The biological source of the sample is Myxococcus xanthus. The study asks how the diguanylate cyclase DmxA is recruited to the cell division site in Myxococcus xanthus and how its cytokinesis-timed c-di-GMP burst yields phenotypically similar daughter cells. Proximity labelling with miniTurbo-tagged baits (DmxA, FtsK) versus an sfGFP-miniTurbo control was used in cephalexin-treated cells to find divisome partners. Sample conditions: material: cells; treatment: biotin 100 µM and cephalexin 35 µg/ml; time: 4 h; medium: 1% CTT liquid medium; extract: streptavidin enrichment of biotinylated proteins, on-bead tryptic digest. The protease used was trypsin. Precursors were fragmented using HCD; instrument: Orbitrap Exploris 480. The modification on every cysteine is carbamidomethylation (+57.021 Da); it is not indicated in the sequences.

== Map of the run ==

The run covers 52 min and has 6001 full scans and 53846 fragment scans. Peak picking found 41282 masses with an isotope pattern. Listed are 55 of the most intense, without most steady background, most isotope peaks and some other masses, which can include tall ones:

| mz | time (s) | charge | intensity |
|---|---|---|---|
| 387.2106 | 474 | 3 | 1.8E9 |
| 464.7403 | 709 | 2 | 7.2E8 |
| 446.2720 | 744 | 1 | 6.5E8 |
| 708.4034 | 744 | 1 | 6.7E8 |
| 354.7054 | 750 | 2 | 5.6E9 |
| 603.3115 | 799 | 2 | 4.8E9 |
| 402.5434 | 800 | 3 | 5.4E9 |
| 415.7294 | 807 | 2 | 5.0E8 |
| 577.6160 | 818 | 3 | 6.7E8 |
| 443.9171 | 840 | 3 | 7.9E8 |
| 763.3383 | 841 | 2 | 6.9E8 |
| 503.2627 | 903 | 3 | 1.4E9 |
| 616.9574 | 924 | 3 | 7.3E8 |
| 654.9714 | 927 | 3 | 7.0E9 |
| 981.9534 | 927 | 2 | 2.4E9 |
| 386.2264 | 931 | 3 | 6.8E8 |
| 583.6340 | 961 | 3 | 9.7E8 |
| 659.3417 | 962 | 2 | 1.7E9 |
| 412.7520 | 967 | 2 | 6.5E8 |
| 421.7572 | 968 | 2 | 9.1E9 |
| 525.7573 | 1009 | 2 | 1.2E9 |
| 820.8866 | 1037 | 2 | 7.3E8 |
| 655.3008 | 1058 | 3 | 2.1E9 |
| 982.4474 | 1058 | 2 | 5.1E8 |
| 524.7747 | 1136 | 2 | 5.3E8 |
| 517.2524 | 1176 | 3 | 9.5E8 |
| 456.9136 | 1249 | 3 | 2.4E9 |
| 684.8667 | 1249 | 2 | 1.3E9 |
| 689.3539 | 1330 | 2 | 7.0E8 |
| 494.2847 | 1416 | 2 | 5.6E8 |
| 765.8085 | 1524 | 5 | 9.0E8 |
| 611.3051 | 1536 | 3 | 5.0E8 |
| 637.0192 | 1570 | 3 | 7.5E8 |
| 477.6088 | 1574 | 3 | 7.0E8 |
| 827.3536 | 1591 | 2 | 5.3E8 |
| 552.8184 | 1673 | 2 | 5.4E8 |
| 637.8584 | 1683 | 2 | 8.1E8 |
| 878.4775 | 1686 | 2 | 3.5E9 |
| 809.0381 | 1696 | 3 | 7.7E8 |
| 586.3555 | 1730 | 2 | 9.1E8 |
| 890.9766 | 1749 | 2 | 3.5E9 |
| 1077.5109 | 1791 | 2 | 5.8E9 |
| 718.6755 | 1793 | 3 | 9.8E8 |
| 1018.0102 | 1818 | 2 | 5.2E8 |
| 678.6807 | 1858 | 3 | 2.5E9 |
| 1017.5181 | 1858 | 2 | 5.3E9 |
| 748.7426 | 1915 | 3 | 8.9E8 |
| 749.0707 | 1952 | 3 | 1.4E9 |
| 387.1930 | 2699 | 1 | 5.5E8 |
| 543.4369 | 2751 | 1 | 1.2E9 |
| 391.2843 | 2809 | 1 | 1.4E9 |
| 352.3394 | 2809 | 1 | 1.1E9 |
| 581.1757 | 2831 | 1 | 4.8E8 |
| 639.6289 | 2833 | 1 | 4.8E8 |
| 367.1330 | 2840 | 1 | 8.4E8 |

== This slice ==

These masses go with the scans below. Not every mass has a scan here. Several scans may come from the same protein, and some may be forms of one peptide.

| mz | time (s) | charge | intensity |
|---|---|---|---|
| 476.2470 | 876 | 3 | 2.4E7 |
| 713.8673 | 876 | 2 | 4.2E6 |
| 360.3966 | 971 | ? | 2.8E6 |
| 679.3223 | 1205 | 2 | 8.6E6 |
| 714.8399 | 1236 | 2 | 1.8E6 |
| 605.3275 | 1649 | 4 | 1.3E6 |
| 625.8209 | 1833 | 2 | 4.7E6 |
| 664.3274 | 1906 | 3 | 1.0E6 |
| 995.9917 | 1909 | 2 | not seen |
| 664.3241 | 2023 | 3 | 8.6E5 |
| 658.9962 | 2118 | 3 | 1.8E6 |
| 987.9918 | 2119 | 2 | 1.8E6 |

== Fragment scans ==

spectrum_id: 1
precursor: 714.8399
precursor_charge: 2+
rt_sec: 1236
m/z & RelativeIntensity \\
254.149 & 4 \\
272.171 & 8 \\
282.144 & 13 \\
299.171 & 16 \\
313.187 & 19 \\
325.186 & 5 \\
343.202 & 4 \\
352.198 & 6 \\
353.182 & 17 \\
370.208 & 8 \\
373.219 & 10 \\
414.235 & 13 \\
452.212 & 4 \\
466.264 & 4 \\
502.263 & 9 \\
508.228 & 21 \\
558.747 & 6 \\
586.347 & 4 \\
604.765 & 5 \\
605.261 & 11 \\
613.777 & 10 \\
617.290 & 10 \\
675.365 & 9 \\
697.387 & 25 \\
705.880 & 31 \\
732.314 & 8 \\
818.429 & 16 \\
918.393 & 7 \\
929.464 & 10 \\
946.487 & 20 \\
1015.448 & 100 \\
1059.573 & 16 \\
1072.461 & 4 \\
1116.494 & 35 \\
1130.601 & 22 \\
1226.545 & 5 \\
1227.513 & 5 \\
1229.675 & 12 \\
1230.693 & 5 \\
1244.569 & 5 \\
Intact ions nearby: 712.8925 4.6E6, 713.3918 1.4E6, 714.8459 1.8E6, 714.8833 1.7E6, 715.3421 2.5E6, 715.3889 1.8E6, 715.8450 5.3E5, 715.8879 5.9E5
First choice: ALQTPWDDEPTR (confidence 0.99)
Source protein: MJ0042 family finger-like domain protein (MXAN_5723, Q1D0G2)
Fragment annotation:
| m/z | ion |
|---|---|
| 313.187 | b3 |
| 373.219 | y3 |
| 414.235 | b4 |
| 502.263 | y4 |
| 508.228 | y8++ |
| 558.747 | y9++ |
| 613.777 | y10-H2O++ |
| 617.290 | y5 |
| 732.314 | y6 |
| 918.393 | y7 |
| 1015.448 | y8 |
| 1116.494 | y9 |
| 1226.545 | y10-H2O |
| 1227.513 | y10-NH3 |

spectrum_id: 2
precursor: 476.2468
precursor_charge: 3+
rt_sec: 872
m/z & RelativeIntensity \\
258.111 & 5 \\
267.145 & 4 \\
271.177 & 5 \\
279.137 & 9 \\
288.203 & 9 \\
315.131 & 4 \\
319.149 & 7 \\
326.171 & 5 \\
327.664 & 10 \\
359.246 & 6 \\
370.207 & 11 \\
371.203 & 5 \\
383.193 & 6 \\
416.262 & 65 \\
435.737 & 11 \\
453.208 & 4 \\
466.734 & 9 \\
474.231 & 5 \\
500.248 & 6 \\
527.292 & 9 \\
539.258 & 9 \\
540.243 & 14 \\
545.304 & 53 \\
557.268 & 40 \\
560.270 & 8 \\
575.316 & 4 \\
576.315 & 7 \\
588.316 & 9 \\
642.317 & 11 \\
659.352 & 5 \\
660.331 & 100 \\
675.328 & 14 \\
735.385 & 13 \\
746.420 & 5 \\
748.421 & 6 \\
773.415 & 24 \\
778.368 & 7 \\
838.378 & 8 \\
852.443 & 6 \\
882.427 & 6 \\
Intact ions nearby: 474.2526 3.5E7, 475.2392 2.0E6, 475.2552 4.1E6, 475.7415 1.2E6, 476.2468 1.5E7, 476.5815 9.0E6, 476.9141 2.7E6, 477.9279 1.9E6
First choice: NKQEGPLDEGALR (confidence 0.99)
Source protein: MJ0042 family finger-like domain protein (MXAN_5723, Q1D0G2)
Fragment annotation:
| m/z | ion |
|---|---|
| 258.111 | internal QE |
| 271.177 | y2-NH3 |
| 279.137 | b5++ |
| 288.203 | y2 |
| 315.131 | internal QEG |
| 319.149 | b6-NH3++ |
| 326.171 | internal PLD |
| 327.664 | b6++ |
| 371.203 | b3 |
| 383.193 | internal GPLD |
| 416.262 | y4 |
| 435.737 | y8++ |
| 500.248 | b4 |
| 527.292 | y5-H2O |
| 539.258 | b5-H2O |
| 540.243 | b5-NH3 |
| 545.304 | y5 |
| 557.268 | b5 |
| 642.317 | y6-H2O |
| 660.331 | y6 |
| 773.415 | y7 |
| 882.427 | b8 |

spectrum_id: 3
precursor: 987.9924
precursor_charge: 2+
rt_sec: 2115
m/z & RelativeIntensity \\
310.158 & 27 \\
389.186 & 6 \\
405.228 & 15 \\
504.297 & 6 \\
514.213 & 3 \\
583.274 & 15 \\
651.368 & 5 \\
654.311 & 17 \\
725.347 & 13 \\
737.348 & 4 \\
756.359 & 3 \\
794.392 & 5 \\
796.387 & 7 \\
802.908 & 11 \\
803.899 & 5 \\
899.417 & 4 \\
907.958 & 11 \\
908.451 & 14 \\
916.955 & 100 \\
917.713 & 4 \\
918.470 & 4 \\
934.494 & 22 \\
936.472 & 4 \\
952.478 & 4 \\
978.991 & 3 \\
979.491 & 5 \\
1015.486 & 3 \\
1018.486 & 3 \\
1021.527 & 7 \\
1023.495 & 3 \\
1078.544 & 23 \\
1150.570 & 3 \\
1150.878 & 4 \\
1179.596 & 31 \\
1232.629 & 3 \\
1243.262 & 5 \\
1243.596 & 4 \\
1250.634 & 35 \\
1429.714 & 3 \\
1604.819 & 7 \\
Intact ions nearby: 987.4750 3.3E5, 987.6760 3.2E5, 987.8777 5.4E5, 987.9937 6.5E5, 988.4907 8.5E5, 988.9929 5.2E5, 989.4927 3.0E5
First choice: AAPMK[+226.0776]ATGSPWFVMVR (confidence 0.90)
Source protein: MJ0042 family finger-like domain protein (MXAN_5723, Q1D0G2)
Fragment annotation:
| m/z | ion |
|---|---|
| 405.228 | y3 |
| 504.297 | y4 |
| 583.274 | internal PMK[+226.0776] |
| 651.368 | y5 |
| 654.311 | internal APMK[+226.0776] |
| 725.347 | b5 |
| 794.392 | y12-NH3++ |
| 796.387 | b6 |
| 802.908 | y12++ |
| 907.958 | y14-H2O++ |
| 908.451 | y14-NH3++ |
| 916.955 | y14++ |
| 934.494 | y7 |
| 952.478 | y15++ |
| 978.991 | precursor-H2O++ |
| 979.491 | precursor-NH3++ |
| 1021.527 | y8 |
| 1078.544 | y9 |
| 1179.596 | y10 |
| 1232.629 | y11-H2O |
| 1250.634 | y11 |
| 1604.819 | y12 |

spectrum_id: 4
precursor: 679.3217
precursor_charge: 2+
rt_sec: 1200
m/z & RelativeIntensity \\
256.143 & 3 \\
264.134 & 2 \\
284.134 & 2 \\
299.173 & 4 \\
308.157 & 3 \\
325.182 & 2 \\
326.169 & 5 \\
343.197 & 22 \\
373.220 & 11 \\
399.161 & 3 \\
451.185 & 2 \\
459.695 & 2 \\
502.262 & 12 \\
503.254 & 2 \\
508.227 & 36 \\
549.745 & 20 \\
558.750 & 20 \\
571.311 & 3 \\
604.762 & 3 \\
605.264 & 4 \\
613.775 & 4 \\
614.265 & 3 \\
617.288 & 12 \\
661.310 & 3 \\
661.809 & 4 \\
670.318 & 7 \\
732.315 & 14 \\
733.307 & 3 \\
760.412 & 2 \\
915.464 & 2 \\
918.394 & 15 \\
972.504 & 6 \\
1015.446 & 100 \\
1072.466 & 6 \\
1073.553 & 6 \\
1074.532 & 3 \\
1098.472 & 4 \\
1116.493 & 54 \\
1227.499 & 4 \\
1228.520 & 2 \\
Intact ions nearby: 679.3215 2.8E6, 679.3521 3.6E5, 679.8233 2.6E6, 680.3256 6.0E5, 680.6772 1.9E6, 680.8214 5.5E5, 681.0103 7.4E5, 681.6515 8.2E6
Relative to scan 1, the neutral mass is about 71.04 Da lighter. Recurring here: that scan's y4, y5, y6, y7, y8, y8++, y9 and y9++. Shifted by that mass: scan 1's b4 to 343.197 (b3 here).
First choice: LQTPWDDEPTR (confidence 0.99)
Source protein: MJ0042 family finger-like domain protein (MXAN_5723, Q1D0G2)
Fragment annotation:
| m/z | ion |
|---|---|
| 326.169 | b3-NH3 |
| 343.197 | b3 |
| 373.220 | y3 |
| 451.185 | y7-NH3++ |
| 502.262 | y4 |
| 508.227 | y8++ |
| 549.745 | y9-H2O++ |
| 558.750 | y9++ |
| 613.775 | y10-H2O++ |
| 614.265 | y10-NH3++ |
| 617.288 | y5 |
| 670.318 | precursor-H2O++ |
| 732.315 | y6 |
| 918.394 | y7 |
| 1015.446 | y8 |
| 1116.493 | y9 |

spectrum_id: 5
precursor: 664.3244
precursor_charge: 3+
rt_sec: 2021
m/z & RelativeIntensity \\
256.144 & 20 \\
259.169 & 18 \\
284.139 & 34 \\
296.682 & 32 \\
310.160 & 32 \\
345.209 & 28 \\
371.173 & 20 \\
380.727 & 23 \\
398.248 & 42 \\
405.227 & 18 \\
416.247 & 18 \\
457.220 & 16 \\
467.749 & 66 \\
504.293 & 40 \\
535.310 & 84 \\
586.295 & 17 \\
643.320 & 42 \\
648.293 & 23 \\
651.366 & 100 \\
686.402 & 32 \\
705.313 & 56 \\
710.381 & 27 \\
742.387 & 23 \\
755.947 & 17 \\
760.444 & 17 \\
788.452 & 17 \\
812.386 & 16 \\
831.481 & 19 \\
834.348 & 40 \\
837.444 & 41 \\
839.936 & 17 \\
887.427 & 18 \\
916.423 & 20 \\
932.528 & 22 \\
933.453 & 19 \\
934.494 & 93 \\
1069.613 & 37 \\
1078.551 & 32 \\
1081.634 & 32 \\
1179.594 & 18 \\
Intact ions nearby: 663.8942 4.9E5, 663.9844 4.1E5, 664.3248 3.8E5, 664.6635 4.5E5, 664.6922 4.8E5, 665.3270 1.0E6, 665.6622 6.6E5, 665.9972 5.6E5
Against scan 3, this peptide measures about 15.98 Da heavier. Recurring here: scan 3's y3, y4, y5, y7, y9 and y10. Moved by the same mass: scan 3's b6 to 812.386.
First choice: AAPM[+15.9949]K[+226.0776]ATGSPWFVMVR (confidence 0.85)
Source protein: MJ0042 family finger-like domain protein (MXAN_5723, Q1D0G2)
Fragment annotation:
| m/z | ion |
|---|---|
| 371.173 | b5++ |
| 405.227 | y3 |
| 457.220 | b7++ |
| 467.749 | y7++ |
| 504.293 | y4 |
| 651.366 | y5 |
| 812.386 | b6 |
| 837.444 | y6 |
| 916.423 | y14-NH3++ |
| 934.494 | y7 |
| 1078.551 | y9 |
| 1179.594 | y10 |

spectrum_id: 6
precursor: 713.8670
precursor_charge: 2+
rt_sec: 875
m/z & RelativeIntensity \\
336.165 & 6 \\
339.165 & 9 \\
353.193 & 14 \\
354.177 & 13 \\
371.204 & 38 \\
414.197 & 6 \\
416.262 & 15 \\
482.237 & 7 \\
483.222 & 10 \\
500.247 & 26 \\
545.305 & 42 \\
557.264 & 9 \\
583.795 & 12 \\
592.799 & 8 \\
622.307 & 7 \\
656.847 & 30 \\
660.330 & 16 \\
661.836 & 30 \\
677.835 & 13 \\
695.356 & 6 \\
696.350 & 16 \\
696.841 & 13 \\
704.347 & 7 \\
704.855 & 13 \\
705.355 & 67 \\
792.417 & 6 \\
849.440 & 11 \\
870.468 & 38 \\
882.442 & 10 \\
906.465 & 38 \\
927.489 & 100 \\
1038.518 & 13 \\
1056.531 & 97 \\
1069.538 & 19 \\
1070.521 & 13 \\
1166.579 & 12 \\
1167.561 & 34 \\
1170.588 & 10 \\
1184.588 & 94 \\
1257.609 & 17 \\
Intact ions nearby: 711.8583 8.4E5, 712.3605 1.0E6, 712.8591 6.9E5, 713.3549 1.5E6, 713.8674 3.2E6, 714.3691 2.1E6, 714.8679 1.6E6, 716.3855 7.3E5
Same neutral mass as scan 2, in a different charge state and at about the same time. Recurring here: that scan's b3, b4, b5, y4, y5 and y6.
First choice: NKQEGPLDEGALR (confidence 0.99)
Source protein: MJ0042 family finger-like domain protein (MXAN_5723, Q1D0G2)
Fragment annotation:
| m/z | ion |
|---|---|
| 353.193 | b3-H2O |
| 354.177 | b3-NH3 |
| 371.204 | b3 |
| 416.262 | y4 |
| 482.237 | b4-H2O |
| 483.222 | b4-NH3 |
| 500.247 | b4 |
| 545.305 | y5 |
| 557.264 | b5 |
| 583.795 | y11-H2O++ |
| 592.799 | y11++ |
| 656.847 | y12++ |
| 660.330 | y6 |
| 705.355 | precursor-NH3++ |
| 870.468 | y8 |
| 927.489 | y9 |
| 1038.518 | y10-H2O |
| 1056.531 | y10 |
| 1166.579 | y11-H2O |
| 1167.561 | y11-NH3 |
| 1184.588 | y11 |
Likely interfering peptide: APSTYGGGLSVSSSR (2+, m/z 713.35): y8 792.417, y9 849.440, y10 906.465, y13 1257.609

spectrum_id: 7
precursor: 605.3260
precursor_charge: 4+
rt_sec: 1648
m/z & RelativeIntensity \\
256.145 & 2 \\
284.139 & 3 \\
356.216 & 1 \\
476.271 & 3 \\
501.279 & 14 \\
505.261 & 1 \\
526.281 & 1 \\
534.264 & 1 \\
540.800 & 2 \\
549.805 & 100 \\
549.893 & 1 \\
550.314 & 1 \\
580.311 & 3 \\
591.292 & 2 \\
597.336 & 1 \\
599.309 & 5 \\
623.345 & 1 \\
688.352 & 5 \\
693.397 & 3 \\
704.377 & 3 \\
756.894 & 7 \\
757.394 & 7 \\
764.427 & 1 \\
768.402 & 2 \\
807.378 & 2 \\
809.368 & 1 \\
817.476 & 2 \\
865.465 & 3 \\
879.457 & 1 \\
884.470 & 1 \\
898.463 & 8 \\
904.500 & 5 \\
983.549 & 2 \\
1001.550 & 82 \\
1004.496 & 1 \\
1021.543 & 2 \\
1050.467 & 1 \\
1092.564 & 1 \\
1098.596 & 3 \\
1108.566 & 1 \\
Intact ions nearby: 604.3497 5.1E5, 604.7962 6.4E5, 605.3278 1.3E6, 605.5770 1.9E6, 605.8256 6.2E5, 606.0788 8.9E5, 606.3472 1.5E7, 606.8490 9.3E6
First choice: ILEAPVPWPSHVAPHVPEEVSK (confidence 0.90)
Source protein: Serine/threonine kinase family protein (MXAN_0018, Q1DGC2)
Fragment annotation:
| m/z | ion |
|---|---|
| 356.216 | b3 |
| 591.292 | y5 |
| 599.309 | y16+++ |
| 688.352 | y6 |
| 756.894 | y14++ |
| 757.394 | y14++ M+1 |
| 898.463 | y16++ |
| 1004.496 | y9-NH3 |
| 1021.543 | y9 |
| 1092.564 | y10 |

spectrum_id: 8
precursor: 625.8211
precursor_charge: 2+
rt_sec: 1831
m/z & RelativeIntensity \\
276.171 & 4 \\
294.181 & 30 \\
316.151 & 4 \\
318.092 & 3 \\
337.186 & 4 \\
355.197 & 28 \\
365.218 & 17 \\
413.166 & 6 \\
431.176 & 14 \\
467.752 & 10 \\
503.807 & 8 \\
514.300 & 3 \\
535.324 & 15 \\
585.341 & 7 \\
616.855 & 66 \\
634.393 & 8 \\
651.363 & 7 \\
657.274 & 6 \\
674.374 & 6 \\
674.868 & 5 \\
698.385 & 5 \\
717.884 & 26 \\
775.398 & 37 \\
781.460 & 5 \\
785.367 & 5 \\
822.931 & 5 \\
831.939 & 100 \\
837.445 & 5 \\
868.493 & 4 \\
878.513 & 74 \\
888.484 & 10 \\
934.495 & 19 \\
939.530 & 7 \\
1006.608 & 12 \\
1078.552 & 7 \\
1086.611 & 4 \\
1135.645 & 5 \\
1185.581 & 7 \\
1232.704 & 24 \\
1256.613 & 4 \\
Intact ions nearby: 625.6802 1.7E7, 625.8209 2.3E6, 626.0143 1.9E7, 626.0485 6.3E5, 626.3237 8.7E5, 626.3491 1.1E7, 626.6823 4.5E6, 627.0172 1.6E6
Compared with scan 3, this peptide measures about 724.34 Da lighter. Shared peaks include that scan's y5, y7 and y9.
First choice: ATGSPWFVMVR (confidence 0.90)
Source protein: MJ0042 family finger-like domain protein (MXAN_5723, Q1D0G2)
Fragment annotation:
| m/z | ion |
|---|---|
| 467.752 | y7++ |
| 651.363 | y5 |
| 837.445 | y6 |
| 934.495 | y7 |
| 1078.552 | y9 |
Likely interfering peptide: VILDSDPEKPFVGLAFK (3+, m/z 625.68): y2 294.181, y3 365.218, y5 535.324, y6 634.393, y7 781.460, y8 878.513, y9 1006.608, y10 1135.645, y11 1232.704

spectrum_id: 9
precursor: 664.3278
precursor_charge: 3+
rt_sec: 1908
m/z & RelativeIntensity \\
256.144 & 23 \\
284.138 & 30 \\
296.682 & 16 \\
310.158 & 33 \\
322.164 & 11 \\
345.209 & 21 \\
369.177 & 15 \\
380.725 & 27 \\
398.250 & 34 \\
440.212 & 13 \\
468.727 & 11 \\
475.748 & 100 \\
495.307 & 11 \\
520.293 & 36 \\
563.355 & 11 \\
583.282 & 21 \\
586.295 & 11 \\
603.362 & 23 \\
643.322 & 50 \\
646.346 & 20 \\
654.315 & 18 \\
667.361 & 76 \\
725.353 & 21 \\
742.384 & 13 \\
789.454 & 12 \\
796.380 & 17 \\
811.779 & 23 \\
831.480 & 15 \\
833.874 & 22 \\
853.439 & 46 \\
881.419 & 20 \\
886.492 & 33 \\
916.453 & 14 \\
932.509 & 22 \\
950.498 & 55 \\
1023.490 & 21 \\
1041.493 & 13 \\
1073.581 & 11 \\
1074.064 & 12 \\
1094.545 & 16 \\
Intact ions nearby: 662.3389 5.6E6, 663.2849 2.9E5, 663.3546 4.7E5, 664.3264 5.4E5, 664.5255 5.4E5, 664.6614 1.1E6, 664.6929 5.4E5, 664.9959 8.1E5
First choice: AAPMK[+226.0776]ATGSPWFVM[+15.9949]VR (confidence 0.40)
Source protein: MJ0042 family finger-like domain protein (MXAN_5723, Q1D0G2), if the peptide is right
Fragment annotation:
| m/z | ion |
|---|---|
| 256.144 | internal PW-CO |
| 284.138 | internal PW |
| 440.212 | b7-H2O++ |
| 468.727 | b8-H2O++ |
| 475.748 | y7++ |
| 520.293 | y4 |
| 603.362 | y5-CH4SO |
| 654.315 | internal APMK[+226.0776] |
| 667.361 | y5 |
| 725.353 | b5 |
| 796.380 | b6 |
| 853.439 | y6 |
| 886.492 | y7-CH4SO |
| 916.453 | y14-NH3++ |
| 950.498 | y7 |
| 1023.490 | b9-H2O |
| 1041.493 | b9 |
| 1094.545 | y9 |

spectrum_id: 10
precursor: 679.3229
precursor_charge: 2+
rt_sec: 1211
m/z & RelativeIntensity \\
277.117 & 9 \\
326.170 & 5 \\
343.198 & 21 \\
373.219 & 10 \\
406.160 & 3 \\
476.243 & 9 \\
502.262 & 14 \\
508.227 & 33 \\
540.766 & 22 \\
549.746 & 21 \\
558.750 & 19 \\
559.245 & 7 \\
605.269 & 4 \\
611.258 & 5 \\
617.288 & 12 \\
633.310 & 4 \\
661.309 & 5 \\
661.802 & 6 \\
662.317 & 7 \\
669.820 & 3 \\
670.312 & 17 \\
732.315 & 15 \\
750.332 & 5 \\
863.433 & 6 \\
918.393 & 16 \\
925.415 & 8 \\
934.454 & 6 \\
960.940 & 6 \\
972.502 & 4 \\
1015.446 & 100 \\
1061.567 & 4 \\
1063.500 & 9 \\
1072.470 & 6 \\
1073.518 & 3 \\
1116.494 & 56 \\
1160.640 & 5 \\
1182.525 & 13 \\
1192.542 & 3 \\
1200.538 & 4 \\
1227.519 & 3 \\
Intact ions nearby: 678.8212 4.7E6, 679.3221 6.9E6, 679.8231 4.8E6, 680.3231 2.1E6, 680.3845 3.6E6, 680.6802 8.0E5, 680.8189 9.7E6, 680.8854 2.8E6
Same precursor as scan 4 and at about the same time. Shared peaks include scan 4's y4, y5, y6, y7, y8, y8++, y9 and y9++.
First choice: LQTPWDDEPTR (confidence 0.99)
Source protein: MJ0042 family finger-like domain protein (MXAN_5723, Q1D0G2)
Fragment annotation:
| m/z | ion |
|---|---|
| 326.170 | b3-NH3 |
| 343.198 | b3 |
| 373.219 | y3 |
| 502.262 | y4 |
| 508.227 | y8++ |
| 549.746 | y9-H2O++ |
| 558.750 | y9++ |
| 617.288 | y5 |
| 670.312 | precursor-H2O++ |
| 732.315 | y6 |
| 918.393 | y7 |
| 1015.446 | y8 |
| 1116.494 | y9 |
| 1227.519 | y10-NH3 |

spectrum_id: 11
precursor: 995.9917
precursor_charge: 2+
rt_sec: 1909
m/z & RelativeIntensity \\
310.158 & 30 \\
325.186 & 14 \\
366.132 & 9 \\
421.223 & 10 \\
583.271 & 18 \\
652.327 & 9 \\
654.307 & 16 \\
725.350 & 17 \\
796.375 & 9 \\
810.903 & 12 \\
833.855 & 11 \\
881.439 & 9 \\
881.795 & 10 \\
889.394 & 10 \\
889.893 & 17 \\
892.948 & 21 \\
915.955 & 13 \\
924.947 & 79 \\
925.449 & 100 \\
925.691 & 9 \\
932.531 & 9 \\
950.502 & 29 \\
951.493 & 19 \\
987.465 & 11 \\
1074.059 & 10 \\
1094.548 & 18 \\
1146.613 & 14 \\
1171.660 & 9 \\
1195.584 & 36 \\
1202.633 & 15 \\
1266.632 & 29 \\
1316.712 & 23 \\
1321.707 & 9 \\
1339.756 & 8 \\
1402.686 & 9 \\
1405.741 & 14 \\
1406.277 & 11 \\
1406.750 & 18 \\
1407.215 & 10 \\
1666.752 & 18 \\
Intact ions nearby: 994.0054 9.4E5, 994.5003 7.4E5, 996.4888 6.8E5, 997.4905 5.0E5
First choice: AAPMK[+226.0776]ATGSPWFVM[+15.9949]VR (confidence 0.40)
Source protein: MJ0042 family finger-like domain protein (MXAN_5723, Q1D0G2), if the peptide is right
Fragment annotation:
| m/z | ion |
|---|---|
| 421.223 | y3 |
| 583.271 | internal PMK[+226.0776] |
| 654.307 | b11-NH3++ |
| 725.350 | b5 |
| 796.375 | b6 |
| 810.903 | y12++ |
| 892.948 | y14-CH4SO++ |
| 915.955 | y14-H2O++ |
| 924.947 | y14++ |
| 925.449 | y14++ M+1 |
| 950.502 | y7 |
| 987.465 | precursor-NH3++ |
| 1094.548 | y9 |
| 1195.584 | y10 |
| 1202.633 | y11-CH4SO |
| 1266.632 | y11 |

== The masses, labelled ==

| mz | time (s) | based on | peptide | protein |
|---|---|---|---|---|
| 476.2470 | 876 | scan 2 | NKQEGPLDEGALR | MJ0042 family finger-like domain protein (Q1D0G2) |
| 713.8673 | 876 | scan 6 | NKQEGPLDEGALR | MJ0042 family finger-like domain protein (Q1D0G2) |
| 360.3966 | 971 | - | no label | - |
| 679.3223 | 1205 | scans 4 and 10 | LQTPWDDEPTR | MJ0042 family finger-like domain protein (Q1D0G2) |
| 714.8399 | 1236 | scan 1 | ALQTPWDDEPTR | MJ0042 family finger-like domain protein (Q1D0G2) |
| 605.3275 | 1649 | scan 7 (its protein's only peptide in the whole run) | ILEAPVPWPSHVAPHVPEEVSK | Serine/threonine kinase family protein (Q1DGC2) (rests on one peptide) |
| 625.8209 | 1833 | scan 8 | ATGSPWFVMVR | MJ0042 family finger-like domain protein (Q1D0G2) |
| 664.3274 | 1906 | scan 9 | AAPMK[+226.0776]ATGSPWFVM[+15.9949]VR (only a guess) | MJ0042 family finger-like domain protein (Q1D0G2), if the peptide is right |
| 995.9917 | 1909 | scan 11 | AAPMK[+226.0776]ATGSPWFVM[+15.9949]VR (only a guess) | MJ0042 family finger-like domain protein (Q1D0G2), if the peptide is right |
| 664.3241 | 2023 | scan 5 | AAPM[+15.9949]K[+226.0776]ATGSPWFVMVR | MJ0042 family finger-like domain protein (Q1D0G2) |
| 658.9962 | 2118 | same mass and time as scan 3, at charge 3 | AAPMK[+226.0776]ATGSPWFVMVR | MJ0042 family finger-like domain protein (Q1D0G2) |
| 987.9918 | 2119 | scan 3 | AAPMK[+226.0776]ATGSPWFVMVR | MJ0042 family finger-like domain protein (Q1D0G2) |

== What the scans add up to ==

- Scans 1, 2, 3, 4, 5, 6, 8 and 10: 5 peptides of MJ0042 family finger-like domain protein (MXAN_5723, Q1D0G2). These scans cover residues 93-133 of its 577 residues. Scans 9 and 11 may belong here too.